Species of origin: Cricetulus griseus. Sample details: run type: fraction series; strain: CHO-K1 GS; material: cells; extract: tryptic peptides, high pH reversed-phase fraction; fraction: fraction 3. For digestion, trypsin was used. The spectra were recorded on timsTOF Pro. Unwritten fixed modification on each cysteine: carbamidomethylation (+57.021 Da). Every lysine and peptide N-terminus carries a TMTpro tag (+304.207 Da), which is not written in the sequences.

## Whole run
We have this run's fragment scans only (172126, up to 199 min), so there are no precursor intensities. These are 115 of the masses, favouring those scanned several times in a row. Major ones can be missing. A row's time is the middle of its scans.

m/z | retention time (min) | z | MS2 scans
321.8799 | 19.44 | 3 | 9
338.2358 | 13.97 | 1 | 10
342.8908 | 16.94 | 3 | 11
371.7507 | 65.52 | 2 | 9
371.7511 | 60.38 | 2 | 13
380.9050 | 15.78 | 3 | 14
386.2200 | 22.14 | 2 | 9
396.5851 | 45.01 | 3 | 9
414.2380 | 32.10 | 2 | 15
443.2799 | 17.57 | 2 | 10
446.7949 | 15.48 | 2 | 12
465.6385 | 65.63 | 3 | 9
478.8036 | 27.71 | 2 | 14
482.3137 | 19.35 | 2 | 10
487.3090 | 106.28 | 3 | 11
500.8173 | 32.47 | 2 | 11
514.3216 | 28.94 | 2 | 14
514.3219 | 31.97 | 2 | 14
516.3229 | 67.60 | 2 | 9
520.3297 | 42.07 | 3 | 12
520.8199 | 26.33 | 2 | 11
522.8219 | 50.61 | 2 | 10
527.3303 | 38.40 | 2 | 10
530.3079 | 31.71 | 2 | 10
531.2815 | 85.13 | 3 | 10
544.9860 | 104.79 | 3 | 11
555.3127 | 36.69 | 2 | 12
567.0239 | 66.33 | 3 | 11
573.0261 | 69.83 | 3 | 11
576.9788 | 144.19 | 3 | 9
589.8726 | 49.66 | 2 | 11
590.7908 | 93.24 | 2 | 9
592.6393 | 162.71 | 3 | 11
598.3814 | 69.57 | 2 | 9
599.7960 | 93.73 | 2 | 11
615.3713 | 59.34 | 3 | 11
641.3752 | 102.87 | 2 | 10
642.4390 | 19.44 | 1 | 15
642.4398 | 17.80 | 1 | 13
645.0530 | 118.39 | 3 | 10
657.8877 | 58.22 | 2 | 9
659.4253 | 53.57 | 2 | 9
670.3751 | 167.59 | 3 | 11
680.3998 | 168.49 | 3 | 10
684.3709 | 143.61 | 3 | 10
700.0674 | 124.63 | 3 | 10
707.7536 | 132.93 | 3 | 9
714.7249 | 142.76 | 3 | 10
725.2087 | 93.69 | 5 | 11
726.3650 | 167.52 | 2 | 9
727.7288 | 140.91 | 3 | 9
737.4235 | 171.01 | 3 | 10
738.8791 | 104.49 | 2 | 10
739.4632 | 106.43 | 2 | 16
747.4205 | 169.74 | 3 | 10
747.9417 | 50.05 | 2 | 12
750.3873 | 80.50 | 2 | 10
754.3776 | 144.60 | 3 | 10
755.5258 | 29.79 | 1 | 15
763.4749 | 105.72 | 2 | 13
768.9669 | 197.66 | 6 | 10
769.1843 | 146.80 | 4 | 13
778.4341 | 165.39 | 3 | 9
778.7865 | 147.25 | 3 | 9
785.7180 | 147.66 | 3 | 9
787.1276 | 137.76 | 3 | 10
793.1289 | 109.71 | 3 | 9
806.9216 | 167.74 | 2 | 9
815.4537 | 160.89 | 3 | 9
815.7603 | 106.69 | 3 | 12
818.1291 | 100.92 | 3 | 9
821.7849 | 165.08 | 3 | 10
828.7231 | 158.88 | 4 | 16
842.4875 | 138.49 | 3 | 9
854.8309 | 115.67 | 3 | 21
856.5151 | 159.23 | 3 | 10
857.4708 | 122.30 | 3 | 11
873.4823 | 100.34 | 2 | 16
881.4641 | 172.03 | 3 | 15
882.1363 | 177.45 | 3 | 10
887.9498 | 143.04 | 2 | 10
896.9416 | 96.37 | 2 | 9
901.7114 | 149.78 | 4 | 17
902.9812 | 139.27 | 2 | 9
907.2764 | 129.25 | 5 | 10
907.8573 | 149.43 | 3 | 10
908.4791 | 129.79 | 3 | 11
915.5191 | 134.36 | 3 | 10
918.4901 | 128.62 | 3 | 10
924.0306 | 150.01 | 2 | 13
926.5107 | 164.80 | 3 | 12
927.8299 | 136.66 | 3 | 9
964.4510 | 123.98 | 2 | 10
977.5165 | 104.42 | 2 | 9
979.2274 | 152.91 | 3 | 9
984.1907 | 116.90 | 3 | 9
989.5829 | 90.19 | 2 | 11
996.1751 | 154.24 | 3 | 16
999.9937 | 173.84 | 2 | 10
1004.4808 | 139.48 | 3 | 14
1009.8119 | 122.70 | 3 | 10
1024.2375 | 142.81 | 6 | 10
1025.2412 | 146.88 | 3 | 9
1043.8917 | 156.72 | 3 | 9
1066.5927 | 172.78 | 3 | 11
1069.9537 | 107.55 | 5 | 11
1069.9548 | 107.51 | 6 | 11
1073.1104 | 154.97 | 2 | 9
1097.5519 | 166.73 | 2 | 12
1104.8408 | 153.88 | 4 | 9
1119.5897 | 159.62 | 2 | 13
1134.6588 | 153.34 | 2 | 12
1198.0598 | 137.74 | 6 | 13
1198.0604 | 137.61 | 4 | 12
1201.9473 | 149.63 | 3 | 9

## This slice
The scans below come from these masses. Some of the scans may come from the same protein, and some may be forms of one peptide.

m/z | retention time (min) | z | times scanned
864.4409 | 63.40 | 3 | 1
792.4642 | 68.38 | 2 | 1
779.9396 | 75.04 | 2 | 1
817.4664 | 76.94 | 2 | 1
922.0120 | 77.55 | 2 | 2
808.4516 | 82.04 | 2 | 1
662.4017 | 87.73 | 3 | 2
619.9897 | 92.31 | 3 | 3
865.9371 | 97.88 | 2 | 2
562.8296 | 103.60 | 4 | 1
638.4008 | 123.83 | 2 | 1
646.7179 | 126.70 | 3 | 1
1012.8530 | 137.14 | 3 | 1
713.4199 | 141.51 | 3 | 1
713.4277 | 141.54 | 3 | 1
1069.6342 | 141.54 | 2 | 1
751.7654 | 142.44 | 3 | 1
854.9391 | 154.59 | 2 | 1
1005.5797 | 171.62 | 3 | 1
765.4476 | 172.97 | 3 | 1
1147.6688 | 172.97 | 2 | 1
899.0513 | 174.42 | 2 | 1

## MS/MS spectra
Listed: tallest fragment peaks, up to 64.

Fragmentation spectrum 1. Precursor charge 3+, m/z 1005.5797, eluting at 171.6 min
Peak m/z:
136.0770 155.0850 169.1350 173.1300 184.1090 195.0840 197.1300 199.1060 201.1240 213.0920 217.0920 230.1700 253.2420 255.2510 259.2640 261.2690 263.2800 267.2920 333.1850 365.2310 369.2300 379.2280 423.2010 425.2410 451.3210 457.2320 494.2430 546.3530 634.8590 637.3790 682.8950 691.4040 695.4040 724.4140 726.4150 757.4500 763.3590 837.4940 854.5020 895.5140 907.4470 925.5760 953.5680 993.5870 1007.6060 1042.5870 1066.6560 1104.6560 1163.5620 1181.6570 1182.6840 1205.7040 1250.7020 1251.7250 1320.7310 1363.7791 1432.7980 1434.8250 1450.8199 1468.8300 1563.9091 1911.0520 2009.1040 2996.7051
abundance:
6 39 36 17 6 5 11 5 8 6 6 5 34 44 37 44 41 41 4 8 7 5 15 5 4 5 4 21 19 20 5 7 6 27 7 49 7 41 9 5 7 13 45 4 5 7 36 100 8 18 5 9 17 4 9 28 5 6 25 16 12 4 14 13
Candidate sequences:
#1 QLPNPVLDSISIIDTPGILSGEK - firm, 99%
Source protein: EH domain-containing protein 1 (Ehd1, A0A3L7HW61)
Peak assignments: 451.3210 y1, 637.3790 y3, 724.4140 y4, 837.4940 y5, 1007.6060 y7, 1104.6560 y8, 1205.7040 y9, 1320.7310 y10, 546.3530 b2, 757.4500 b4, 854.5020 b5, 953.5680 b6, 1066.6560 b7, 1468.8300 b11, 1250.7020 b9-H2O, 1363.7791 b10-H2O, 1450.8199 b11-H2O, 1563.9091 b12-H2O, 925.5760 a6, 169.1350 int(PV-CO), 173.1300 int(SI-CO), 197.1300 int(PV), 199.1060 int(TP), 201.1240 int(SI), 425.2410 int(PVLD)

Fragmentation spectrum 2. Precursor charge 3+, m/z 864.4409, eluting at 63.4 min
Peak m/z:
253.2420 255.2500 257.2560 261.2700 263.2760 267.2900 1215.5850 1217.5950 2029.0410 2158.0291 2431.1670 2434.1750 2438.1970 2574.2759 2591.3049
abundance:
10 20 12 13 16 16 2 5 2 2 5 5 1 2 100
Candidate sequences:
#1 QMSTMSSEGESQNRPVSK - tentative, 60%
Source protein: ATP-binding cassette, sub-family C member 3 (A0A8C2QFF0), if the peptide is right
Peak assignments: 2591.3049 precursor

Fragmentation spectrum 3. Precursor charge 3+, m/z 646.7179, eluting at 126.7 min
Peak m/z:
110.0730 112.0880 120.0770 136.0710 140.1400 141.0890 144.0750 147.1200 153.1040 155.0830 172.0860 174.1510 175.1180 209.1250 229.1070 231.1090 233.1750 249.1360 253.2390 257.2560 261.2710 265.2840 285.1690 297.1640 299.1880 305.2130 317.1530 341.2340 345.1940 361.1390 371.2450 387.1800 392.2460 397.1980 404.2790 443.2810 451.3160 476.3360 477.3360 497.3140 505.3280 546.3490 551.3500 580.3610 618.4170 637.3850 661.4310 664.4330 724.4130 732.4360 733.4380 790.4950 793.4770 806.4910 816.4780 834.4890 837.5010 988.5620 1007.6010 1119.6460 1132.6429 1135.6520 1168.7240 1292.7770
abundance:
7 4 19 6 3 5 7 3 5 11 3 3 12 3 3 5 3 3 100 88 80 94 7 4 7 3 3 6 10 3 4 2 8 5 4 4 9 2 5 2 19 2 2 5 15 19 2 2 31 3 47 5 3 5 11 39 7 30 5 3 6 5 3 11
Against scan 1, the neutral mass is about 1076.59 Da lighter. Shared peaks include that scan's y1, y3, y4, y5 and y7. Moved by the same mass: scan 1's b11 to 392.2460 (b1 here).
Candidate sequences:
#1 SIIDTPGILSGEK - firm, 99%
Source protein: EH domain-containing protein 1 (Ehd1, A0A3L7HW61)
Peak assignments: 451.3160 y1, 580.3610 y2, 637.3850 y3, 724.4130 y4, 837.5010 y5, 1007.6010 y7, 392.2460 b1, 505.3280 b2, 618.4170 b3, 733.4380 b4, 834.4890 b5, 988.5620 b7, 816.4780 b5-H2O, 477.3360 a2, 806.4910 a5, 305.2130 tag ion

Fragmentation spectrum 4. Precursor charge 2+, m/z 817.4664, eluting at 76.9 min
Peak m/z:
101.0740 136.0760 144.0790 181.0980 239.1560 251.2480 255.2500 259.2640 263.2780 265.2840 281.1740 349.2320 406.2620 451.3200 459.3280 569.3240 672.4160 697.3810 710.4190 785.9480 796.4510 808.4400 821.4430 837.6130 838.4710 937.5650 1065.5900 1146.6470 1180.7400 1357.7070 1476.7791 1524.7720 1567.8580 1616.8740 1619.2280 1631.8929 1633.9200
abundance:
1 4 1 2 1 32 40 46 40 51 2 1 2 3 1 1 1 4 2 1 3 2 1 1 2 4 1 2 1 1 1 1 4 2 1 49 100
Candidate sequences:
#1 TYQVQQMK - good, 90%
Source protein: ATP-binding cassette, sub-family C member 3 (A0A8C2QFF0)
Peak assignments: 451.3200 y1, 710.4190 y3, 838.4710 y4, 1065.5900 y6, 406.2620 b1, 569.3240 b2, 697.3810 b3, 796.4510 b4, 821.4430 y4-NH3, 1633.9200 precursor, 136.0760 imm Y

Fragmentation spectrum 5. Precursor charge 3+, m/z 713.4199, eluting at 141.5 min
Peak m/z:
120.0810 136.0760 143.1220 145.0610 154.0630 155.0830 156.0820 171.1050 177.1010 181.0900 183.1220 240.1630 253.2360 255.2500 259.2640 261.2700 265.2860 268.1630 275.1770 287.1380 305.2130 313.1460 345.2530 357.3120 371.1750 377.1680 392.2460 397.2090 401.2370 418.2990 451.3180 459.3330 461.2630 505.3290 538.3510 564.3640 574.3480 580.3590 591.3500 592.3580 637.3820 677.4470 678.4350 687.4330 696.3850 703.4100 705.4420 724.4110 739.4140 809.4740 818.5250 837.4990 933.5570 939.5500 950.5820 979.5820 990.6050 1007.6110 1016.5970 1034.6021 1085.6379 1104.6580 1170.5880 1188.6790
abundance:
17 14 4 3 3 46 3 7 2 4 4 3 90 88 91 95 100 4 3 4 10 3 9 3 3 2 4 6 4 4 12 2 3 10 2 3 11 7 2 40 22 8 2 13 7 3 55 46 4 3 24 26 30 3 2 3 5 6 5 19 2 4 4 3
Compared with scan 3, the neutral mass is about 200.11 Da heavier. Shared peaks include scan 3's b1, b2, y1, y2, y3, y4, y5 and y7. Moved by the same mass: that scan's b3 to 818.5250 (b5 here), b4 to 933.5570 (b6 here), b5 to 1034.6021 (b7 here), b7 to 1188.6790 (b9 here).
Candidate sequences:
#1 SISIIDTPGILSGEK - firm, 99%
Source protein: EH domain-containing protein 1 (Ehd1, A0A3L7HW61)
Peak assignments: 451.3180 y1, 580.3590 y2, 637.3820 y3, 724.4110 y4, 837.4990 y5, 950.5820 y6, 1007.6110 y7, 1104.6580 y8, 392.2460 b1, 505.3290 b2, 592.3580 b3, 705.4420 b4, 818.5250 b5, 933.5570 b6, 1034.6021 b7, 1188.6790 b9, 574.3480 b3-H2O, 687.4330 b4-H2O, 1016.5970 b7-H2O, 564.3640 a3, 677.4470 a4, 268.1630 int(PGI), 305.2130 tag ion

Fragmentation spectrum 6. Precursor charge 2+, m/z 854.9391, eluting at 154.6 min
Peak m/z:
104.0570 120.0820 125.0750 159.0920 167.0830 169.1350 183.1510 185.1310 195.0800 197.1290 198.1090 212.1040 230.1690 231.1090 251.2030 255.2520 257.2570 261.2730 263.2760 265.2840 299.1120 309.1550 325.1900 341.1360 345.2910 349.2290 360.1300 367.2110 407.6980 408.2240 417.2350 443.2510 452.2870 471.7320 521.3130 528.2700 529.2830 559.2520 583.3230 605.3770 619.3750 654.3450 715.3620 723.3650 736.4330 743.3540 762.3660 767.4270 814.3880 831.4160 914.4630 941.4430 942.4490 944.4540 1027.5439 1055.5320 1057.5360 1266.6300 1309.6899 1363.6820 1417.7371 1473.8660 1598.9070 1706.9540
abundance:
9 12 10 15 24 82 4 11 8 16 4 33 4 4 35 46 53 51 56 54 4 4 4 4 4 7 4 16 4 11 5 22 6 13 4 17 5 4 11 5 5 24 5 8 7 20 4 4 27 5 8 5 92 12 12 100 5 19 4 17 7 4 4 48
Candidate sequences:
#1 FMCAQLPNPVLD - firm, 99%
Source protein: EH domain-containing protein 1 (Ehd1, A0A3L7HW61)
Peak assignments: 443.2510 y4, 654.3450 y6, 767.4270 y7, 452.2870 b1, 583.3230 b2, 743.3540 b3, 814.3880 b4, 942.4490 b5, 1055.5320 b6, 1266.6300 b8, 1363.6820 b9, 715.3620 a3, 1027.5439 a6, 309.1550 int(PNP), 408.2240 int(PNPV), 120.0820 imm F

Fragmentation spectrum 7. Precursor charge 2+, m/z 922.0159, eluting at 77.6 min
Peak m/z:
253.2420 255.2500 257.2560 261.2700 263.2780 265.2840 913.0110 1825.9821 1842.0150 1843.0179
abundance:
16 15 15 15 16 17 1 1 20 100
Candidate sequences:
#1 ASGPQTAAFEQK - tentative, 60%
Source protein: ATP-binding cassette, sub-family C member 3 (A0A8C2QFF0), if the peptide is right
Peak assignments: 913.0110 precursor-H2O²⁺, 1843.0179 precursor

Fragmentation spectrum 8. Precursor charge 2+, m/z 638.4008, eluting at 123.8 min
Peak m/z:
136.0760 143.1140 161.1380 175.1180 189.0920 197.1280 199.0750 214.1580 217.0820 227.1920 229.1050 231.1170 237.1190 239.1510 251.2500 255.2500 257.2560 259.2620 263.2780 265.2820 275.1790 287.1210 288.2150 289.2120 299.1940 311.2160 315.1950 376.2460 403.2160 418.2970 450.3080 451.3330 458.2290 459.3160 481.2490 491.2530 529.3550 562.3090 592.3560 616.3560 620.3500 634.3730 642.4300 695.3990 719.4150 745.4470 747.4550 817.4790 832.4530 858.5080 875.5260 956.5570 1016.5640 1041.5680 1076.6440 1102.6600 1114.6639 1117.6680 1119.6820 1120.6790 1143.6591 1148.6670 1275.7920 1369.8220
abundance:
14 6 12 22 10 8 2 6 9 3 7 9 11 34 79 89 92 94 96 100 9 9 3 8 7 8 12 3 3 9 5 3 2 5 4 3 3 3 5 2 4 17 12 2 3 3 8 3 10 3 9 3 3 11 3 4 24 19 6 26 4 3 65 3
Candidate sequences:
#1 LSELQLLR - good, 90%
Source protein: ATP-binding cassette, sub-family C member 3 (A0A8C2QFF0)
Peak assignments: 175.1180 y1, 529.3550 y4, 642.4300 y5, 858.5080 y7, 418.2970 b1, 634.3730 b3, 747.4550 b4, 875.5260 b5, 616.3560 b3-H2O, 1275.7920 precursor

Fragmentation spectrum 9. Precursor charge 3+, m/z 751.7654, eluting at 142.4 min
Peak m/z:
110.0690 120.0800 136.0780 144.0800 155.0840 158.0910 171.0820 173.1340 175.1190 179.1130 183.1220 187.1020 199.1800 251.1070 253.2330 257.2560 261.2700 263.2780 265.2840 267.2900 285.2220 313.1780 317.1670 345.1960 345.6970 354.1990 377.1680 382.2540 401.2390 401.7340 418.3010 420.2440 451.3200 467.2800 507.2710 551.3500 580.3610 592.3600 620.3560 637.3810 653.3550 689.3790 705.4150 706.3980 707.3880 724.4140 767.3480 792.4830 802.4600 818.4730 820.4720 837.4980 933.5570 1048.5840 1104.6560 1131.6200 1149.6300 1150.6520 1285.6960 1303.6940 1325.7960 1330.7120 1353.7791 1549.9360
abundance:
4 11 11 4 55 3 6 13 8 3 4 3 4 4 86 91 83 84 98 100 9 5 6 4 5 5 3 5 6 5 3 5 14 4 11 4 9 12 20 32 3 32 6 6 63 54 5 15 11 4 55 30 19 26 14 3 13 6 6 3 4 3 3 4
Compared with scan 5, this peptide measures about 115.04 Da heavier. The peaks in common include scan 5's y1, y2, y3, y4, y5 and y8. Shifted by that mass: scan 5's b1 to 507.2710 (b2 here), b2 to 620.3560 (b3 here), b3 to 707.3880 (b4 here), b4 to 820.4720 (b5 here), b5 to 933.5570 (b6 here).
Candidate sequences:
#1 DSISIIDTPGILSGEK - firm, 99%
Source protein: EH domain-containing protein 1 (Ehd1, A0A3L7HW61)
Peak assignments: 451.3200 y1, 580.3610 y2, 637.3810 y3, 724.4140 y4, 837.4980 y5, 1104.6560 y8, 420.2440 b1, 507.2710 b2, 620.3560 b3, 707.3880 b4, 820.4720 b5, 933.5570 b6, 1048.5840 b7, 1149.6300 b8, 1303.6940 b10, 706.3980 y4-H2O, 354.1990 y4-NH3²⁺, 467.2800 y6-NH3²⁺, 689.3790 b4-H2O, 802.4600 b5-H2O, 1131.6200 b8-H2O, 1285.6960 b10-H2O, 592.3600 a3, 401.2390 int(SISI)

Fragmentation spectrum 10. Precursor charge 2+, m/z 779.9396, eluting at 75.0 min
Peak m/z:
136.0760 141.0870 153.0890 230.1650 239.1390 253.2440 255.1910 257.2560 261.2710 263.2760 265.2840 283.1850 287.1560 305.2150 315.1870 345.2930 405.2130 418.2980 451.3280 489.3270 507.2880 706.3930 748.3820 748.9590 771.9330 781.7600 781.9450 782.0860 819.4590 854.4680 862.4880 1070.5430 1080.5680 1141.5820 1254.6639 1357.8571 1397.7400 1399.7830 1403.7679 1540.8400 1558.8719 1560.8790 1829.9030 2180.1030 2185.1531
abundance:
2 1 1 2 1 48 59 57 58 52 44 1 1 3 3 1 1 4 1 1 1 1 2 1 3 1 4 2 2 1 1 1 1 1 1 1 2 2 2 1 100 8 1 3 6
Candidate sequences:
#1 LASENASMK - good, 90%
Source protein: Transcription factor MafG (Mafg, A0A9J7JNS4)
Peak assignments: 451.3280 y1, 854.4680 y5, 1070.5430 y7, 1141.5820 y8, 418.2980 b1, 489.3270 b2, 819.4590 b5, 1558.8719 precursor, 305.2150 tag ion

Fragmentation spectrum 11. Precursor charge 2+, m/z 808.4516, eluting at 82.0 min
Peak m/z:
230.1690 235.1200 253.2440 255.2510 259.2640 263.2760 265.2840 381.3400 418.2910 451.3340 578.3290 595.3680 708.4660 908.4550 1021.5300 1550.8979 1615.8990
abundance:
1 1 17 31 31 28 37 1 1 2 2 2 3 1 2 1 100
Candidate sequences:
#1 LCGSGELGSK - good, 90%
Source protein: ATP-binding cassette, sub-family C member 3 (A0A8C2QFF0)
Peak assignments: 595.3680 y3, 708.4660 y4, 418.2910 b1, 578.3290 b2, 908.4550 b6, 1021.5300 b7, 1615.8990 precursor

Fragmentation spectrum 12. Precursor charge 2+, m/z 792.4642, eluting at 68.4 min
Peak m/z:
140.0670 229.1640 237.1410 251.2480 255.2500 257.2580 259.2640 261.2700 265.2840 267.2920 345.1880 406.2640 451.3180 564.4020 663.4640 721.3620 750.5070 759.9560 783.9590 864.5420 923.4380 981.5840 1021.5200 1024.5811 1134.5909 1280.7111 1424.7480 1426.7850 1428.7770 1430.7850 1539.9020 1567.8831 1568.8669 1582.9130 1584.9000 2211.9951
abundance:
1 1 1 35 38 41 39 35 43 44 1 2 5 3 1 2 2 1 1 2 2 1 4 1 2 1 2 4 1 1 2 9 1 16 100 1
Candidate sequences:
#1 TPQASSLSGK - speculative, 30%
#2 TRENSQLK - speculative, 10%
Source protein: Alpha-mannosidase (H671_3g9977, A0A061IEI3), if the peptide is right
Peak assignments, assuming the first: 451.3180 y1, 406.2640 b1, 783.9590 precursor-NH3²⁺
Probable second peptide in the scan: ANACNSVIK (2+, m/z 792.96): 564.4020 y2, 721.3620 b4, 750.5070 y4, 864.5420 y5, 1024.5811 y6, 1134.5909 b8

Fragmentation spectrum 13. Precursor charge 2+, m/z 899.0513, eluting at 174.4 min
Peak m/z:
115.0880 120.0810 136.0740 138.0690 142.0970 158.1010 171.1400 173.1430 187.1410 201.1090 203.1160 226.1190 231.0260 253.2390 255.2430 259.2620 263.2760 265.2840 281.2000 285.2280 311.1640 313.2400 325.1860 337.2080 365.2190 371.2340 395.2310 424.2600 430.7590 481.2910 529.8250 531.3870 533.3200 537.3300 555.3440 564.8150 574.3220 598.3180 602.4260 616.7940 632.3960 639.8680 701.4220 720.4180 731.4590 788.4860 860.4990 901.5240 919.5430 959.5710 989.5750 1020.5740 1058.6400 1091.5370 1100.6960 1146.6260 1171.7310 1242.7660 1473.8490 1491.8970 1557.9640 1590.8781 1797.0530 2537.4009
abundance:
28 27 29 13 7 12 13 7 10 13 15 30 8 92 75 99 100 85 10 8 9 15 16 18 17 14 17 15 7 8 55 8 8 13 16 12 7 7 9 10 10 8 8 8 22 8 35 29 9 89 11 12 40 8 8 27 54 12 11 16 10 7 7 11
Candidate sequences:
#1 LLAEEVVLAPQVVL - firm, 99%
Source protein: Alpha-mannosidase (H671_3g9977, A0A061IEI3)
Peak assignments: 555.3440 y5, 531.3870 b2, 602.4260 b3, 731.4590 b4, 860.4990 b5, 959.5710 b6, 1058.6400 b7, 1171.7310 b8, 1242.7660 b9, 325.1860 int(PQV)

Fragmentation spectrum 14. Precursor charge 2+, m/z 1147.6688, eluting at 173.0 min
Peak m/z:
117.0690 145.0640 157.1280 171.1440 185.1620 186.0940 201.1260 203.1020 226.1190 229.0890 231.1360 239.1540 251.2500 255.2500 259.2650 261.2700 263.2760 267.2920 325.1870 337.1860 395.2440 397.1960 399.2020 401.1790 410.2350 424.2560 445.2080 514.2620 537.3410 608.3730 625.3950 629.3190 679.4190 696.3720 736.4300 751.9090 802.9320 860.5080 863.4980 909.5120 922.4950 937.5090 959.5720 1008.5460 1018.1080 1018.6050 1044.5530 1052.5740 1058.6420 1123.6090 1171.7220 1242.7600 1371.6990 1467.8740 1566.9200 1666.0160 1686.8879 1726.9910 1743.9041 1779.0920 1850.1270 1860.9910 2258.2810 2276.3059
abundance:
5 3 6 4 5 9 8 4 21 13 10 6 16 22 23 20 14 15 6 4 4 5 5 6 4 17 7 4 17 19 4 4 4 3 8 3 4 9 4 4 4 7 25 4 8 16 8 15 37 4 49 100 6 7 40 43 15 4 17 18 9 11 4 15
Compared with scan 13, the neutral mass is about 497.23 Da heavier. Recurring here: that scan's b5, b6, b7, b8 and b9. Shifted by that mass: scan 13's y5 to 1052.5740 (y11 here).
Candidate sequences:
#1 LLAEEVVLAPQVVLAQGGSP - firm, 99%
Source protein: Alpha-mannosidase (H671_3g9977, A0A061IEI3)
Peak assignments: 203.1020 y2, 445.2080 y5, 629.3190 y7, 1052.5740 y11, 1123.6090 y12, 860.5080 b5, 959.5720 b6, 1058.6420 b7, 1171.7220 b8, 1242.7600 b9, 1467.8740 b11, 1666.0160 b13, 1779.0920 b14, 1850.1270 b15, 937.5090 y10-H2O, 226.1190 int(PQ), 325.1870 int(PQV), 424.2560 int(PQVV), 537.3410 int(PQVVL), 608.3730 int(PQVVLA)

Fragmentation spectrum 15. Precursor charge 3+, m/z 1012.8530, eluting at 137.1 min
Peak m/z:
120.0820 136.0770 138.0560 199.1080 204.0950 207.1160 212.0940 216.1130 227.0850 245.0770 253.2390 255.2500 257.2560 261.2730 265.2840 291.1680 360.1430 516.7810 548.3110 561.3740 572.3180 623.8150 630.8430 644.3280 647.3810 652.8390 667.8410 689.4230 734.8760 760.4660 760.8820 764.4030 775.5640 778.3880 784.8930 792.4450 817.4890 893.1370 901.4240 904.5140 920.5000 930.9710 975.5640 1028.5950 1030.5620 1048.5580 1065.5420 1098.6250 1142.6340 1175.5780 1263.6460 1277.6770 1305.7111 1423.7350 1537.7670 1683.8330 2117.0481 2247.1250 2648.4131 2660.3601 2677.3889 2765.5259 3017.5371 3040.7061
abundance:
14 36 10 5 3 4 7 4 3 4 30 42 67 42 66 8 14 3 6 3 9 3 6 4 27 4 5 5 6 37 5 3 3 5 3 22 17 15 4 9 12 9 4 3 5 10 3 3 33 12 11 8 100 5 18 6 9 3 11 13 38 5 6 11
Candidate sequences:
#1 GWVLGPNNYYSFASQQQKPED - firm, 99%
Source protein: 26S proteasome non-ATPase regulatory subunit 8 (Psmd8, A0A9J7GI07)
Peak assignments: 360.1430 y3, 792.4450 y4, 920.5000 y5, 1048.5580 y6, 1263.6460 y8, 667.8410 y9²⁺, 784.8930 y11²⁺, 548.3110 b2, 647.3810 b3, 760.4660 b4, 817.4890 b5, 1028.5950 b7, 1142.6340 b8, 1305.7111 b9, 2117.0481 b16, 2677.3889 b18, 245.0770 y2-H2O, 1030.5620 y6-H2O, 623.8150 y8-NH3²⁺, 1537.7670 b11-H2O, 2660.3601 b18-NH3, 689.4230 int(QQK), 120.0820 imm F, 136.0770 imm Y

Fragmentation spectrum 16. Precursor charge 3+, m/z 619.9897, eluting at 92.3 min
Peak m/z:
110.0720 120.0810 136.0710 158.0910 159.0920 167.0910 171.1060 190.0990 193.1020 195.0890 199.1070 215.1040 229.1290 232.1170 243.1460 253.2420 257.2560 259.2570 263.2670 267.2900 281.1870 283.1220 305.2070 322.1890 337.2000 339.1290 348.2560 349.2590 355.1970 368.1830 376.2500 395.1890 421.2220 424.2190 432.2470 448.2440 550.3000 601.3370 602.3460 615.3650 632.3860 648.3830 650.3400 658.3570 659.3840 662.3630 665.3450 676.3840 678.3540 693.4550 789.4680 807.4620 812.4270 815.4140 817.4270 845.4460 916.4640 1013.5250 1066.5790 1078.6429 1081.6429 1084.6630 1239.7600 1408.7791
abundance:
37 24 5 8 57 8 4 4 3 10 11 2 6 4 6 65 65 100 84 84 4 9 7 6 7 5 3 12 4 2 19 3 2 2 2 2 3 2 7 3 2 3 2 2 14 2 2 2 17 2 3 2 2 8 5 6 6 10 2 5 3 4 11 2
Candidate sequences:
#1 APEGWPTHGAVEFR - firm, 99%
Source protein: ATP-binding cassette, sub-family C member 3 (A0A8C2QFF0)
Peak assignments: 322.1890 y2, 550.3000 y4, 678.3540 y6, 815.4140 y7, 916.4640 y8, 1013.5250 y9, 376.2500 b1, 602.3460 b3, 845.4460 b5, 158.0910 y1-NH3, 348.2560 a1, 110.0720 imm H, 120.0810 imm F, 159.0920 imm W

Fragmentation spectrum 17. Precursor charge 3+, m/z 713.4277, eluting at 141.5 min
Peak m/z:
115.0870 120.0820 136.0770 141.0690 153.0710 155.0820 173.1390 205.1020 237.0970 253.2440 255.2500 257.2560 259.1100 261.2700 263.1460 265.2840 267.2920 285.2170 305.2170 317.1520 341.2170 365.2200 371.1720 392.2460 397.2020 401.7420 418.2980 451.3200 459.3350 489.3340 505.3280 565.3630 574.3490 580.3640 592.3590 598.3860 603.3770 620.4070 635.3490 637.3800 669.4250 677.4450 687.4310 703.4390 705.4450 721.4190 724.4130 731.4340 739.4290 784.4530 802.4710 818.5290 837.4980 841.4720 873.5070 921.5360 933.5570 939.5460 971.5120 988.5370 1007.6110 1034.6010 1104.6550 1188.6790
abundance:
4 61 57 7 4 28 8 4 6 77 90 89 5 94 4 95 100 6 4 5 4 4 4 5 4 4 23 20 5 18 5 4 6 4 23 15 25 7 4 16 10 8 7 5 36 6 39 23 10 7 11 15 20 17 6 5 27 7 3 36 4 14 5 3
Same precursor as scan 5 and at about the same time. Shared peaks include scan 5's b9, y1, y2, y3, y4, y5, y7 and y8.
Candidate sequences:
#1 SISIIDTPGILSGEK - good, 90%
Source protein: EH domain-containing protein 1 (Ehd1, A0A3L7HW61)
Peak assignments: 451.3200 y1, 580.3640 y2, 637.3800 y3, 724.4130 y4, 837.4980 y5, 1007.6110 y7, 1104.6550 y8, 392.2460 b1, 505.3280 b2, 592.3590 b3, 705.4450 b4, 818.5290 b5, 933.5570 b6, 1034.6010 b7, 1188.6790 b9, 574.3490 b3-H2O, 687.4310 b4-H2O

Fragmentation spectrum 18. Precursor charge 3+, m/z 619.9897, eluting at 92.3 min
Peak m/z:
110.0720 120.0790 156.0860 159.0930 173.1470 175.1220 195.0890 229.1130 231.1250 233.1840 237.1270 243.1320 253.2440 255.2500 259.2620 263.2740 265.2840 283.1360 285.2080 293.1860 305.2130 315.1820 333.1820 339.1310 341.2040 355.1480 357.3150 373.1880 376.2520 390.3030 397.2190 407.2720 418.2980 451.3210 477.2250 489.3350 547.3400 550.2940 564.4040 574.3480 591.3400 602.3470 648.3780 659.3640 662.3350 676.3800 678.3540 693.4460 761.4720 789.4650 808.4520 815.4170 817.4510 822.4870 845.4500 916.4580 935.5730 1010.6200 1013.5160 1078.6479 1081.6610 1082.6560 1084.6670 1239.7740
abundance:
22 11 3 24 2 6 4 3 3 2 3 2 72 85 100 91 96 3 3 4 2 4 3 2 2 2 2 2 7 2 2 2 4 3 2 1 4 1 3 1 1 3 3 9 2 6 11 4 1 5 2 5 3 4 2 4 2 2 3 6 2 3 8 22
The same precursor as scan 16 and at about the same time. The peaks in common include that scan's b1, b3, b5, y4, y6, y7, y8 and y9.
Candidate sequences:
#1 APEGWPTHGAVEFR - firm, 99%
Source protein: ATP-binding cassette, sub-family C member 3 (A0A8C2QFF0)
Peak assignments: 175.1220 y1, 550.2940 y4, 678.3540 y6, 815.4170 y7, 916.4580 y8, 1013.5160 y9, 376.2520 b1, 602.3470 b3, 659.3640 b4, 845.4500 b5, 574.3480 a3, 817.4510 a5, 110.0720 imm H, 120.0790 imm F, 159.0930 imm W, 305.2130 tag ion

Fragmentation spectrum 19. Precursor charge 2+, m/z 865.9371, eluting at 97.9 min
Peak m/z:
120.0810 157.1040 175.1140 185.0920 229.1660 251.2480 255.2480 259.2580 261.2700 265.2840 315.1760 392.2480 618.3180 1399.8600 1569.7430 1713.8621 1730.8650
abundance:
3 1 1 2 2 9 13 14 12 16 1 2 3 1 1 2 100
Candidate sequences:
#1 SPQSFFDTTPSGR - tentative, 60%
Source protein: ATP-binding cassette, sub-family C member 3 (A0A8C2QFF0), if the peptide is right
Peak assignments: 618.3180 y6, 392.2480 b1, 1730.8650 precursor, 120.0810 imm F

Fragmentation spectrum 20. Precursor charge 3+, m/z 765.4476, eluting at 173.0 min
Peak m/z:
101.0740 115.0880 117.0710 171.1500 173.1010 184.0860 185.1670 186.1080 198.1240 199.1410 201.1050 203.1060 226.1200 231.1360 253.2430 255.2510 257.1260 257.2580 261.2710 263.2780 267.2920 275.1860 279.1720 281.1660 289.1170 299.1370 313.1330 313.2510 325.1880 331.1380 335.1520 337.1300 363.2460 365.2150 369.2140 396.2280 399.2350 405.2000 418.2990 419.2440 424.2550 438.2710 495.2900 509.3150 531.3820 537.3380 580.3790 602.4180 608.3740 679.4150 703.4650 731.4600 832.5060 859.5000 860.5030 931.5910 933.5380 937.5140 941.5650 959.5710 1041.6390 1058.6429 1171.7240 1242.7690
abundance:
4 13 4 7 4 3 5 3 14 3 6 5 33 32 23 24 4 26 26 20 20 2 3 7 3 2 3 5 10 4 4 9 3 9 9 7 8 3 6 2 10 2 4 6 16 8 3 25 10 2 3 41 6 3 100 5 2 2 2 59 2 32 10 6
Same neutral mass as scan 14, in a different charge state and at about the same time. Shared peaks include scan 14's b5, b6, b7, b8 and b9.
Candidate sequences:
#1 LLAEEVVLAPQVVLAQGGSP - firm, 99%
Source protein: Alpha-mannosidase (H671_3g9977, A0A061IEI3)
Peak assignments: 418.2990 b1, 531.3820 b2, 602.4180 b3, 731.4600 b4, 860.5030 b5, 959.5710 b6, 1058.6429 b7, 1171.7240 b8, 1242.7690 b9, 299.1370 y4-H2O, 937.5140 y10-H2O, 941.5650 b6-H2O, 703.4650 a4, 832.5060 a5, 198.1240 int(PQ-CO), 226.1200 int(PQ), 257.1260 int(AQG), 325.1880 int(PQV), 424.2550 int(PQVV), 537.3380 int(PQVVL), 608.3740 int(PQVVLA)

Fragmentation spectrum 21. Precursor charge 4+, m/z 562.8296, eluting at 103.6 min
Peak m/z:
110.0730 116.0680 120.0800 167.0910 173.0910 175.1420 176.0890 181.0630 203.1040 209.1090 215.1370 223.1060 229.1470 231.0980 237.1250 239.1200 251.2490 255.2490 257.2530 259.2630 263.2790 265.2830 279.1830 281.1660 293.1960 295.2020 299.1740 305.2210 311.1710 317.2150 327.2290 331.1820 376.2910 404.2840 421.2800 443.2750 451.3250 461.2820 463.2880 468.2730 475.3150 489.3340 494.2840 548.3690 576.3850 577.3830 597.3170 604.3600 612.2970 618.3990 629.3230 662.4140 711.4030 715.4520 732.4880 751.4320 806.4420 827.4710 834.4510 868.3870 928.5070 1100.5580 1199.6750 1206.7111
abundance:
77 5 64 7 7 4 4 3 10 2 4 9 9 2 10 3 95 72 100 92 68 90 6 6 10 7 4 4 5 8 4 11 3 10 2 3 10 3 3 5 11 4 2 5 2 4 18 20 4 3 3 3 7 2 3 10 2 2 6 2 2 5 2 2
Candidate sequences:
#1 VAEFHTELERLPAK - tentative, 50%
Source protein: 26S proteasome non-ATPase regulatory subunit 8 (Psmd8, A0A9J7GI07), if the peptide is right
Peak assignments: 451.3250 y1, 732.4880 y4, 404.2840 b1, 475.3150 b2, 604.3600 b3, 751.4320 b4, 1100.5580 b7-H2O, 806.4420 b11-H2O²⁺, 376.2910 a1, 110.0730 imm H, 120.0800 imm F

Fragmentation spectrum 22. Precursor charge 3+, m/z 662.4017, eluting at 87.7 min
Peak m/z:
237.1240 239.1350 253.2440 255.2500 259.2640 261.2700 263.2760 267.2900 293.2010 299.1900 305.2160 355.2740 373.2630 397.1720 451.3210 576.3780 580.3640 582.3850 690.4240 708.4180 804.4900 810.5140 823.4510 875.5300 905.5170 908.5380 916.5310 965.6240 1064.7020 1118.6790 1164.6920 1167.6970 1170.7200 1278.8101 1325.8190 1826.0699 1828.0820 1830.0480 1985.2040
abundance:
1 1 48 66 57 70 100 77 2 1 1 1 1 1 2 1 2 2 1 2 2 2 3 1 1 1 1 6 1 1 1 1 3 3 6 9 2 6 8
Candidate sequences: no peptide assigned

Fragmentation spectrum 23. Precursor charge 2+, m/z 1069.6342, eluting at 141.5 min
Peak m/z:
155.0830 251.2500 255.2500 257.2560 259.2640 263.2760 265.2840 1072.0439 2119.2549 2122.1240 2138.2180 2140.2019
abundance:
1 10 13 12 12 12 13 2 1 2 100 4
Candidate sequences:
#1 SISIIDTPGILSGEK - tentative, 60%
Source protein: EH domain-containing protein 1 (Ehd1, A0A3L7HW61), if the peptide is right
Peak assignments: none made

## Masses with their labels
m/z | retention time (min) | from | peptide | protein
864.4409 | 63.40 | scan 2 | QMSTMSSEGESQNRPVSK (uncertain) | ATP-binding cassette, sub-family C member 3 (A0A8C2QFF0), if the peptide is right
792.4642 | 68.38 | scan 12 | TPQASSLSGK (only a guess) | Alpha-mannosidase (A0A061IEI3), if the peptide is right
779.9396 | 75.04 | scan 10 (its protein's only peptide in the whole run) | LASENASMK | Mafg (rests on one peptide)
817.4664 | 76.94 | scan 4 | TYQVQQMK | ATP-binding cassette, sub-family C member 3 (A0A8C2QFF0)
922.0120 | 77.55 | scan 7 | ASGPQTAAFEQK (uncertain) | ATP-binding cassette, sub-family C member 3 (A0A8C2QFF0), if the peptide is right
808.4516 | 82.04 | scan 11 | LCGSGELGSK | ATP-binding cassette, sub-family C member 3 (A0A8C2QFF0)
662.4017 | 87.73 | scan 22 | unknown | -
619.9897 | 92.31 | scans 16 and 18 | APEGWPTHGAVEFR | ATP-binding cassette, sub-family C member 3 (A0A8C2QFF0)
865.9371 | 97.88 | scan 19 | SPQSFFDTTPSGR (uncertain) | ATP-binding cassette, sub-family C member 3 (A0A8C2QFF0), if the peptide is right
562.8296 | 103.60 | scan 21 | VAEFHTELERLPAK (only a guess) | Psmd8, if the peptide is right
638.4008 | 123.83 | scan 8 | LSELQLLR | ATP-binding cassette, sub-family C member 3 (A0A8C2QFF0)
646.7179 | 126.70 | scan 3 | SIIDTPGILSGEK | Ehd1
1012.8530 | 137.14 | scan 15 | GWVLGPNNYYSFASQQQKPED | Psmd8
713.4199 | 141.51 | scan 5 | SISIIDTPGILSGEK | Ehd1
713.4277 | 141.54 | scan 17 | SISIIDTPGILSGEK | Ehd1
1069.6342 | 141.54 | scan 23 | SISIIDTPGILSGEK (uncertain) | Ehd1, if the peptide is right
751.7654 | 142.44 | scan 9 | DSISIIDTPGILSGEK | Ehd1
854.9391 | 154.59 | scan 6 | FMCAQLPNPVLD | Ehd1
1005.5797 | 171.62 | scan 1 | QLPNPVLDSISIIDTPGILSGEK | Ehd1
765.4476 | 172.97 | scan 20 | LLAEEVVLAPQVVLAQGGSP | Alpha-mannosidase (A0A061IEI3)
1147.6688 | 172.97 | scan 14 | LLAEEVVLAPQVVLAQGGSP | Alpha-mannosidase (A0A061IEI3)
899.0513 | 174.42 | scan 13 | LLAEEVVLAPQVVL | Alpha-mannosidase (A0A061IEI3)

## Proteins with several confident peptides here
- Scans 1, 3, 5, 6, 9 and 17: 5 peptides of EH domain-containing protein 1 (Ehd1, A0A3L7HW61). These scans cover residues 136-162 of its 534 residues. Scan 23 may belong here too.
- Scans 4, 8, 11, 16 and 18: 4 peptides of ATP-binding cassette, sub-family C member 3 (A0A8C2QFF0). These scans cover residues 4-13, 474-481, 518-525 and 1275-1288 of its 1523 residues. Scans 2, 7 and 19 may belong here too.
- Scans 13, 14 and 20: 2 peptides of Alpha-mannosidase (H671_3g9977, A0A061IEI3). These scans cover residues 859-878 of its 1010 residues. Scan 12 may belong here too.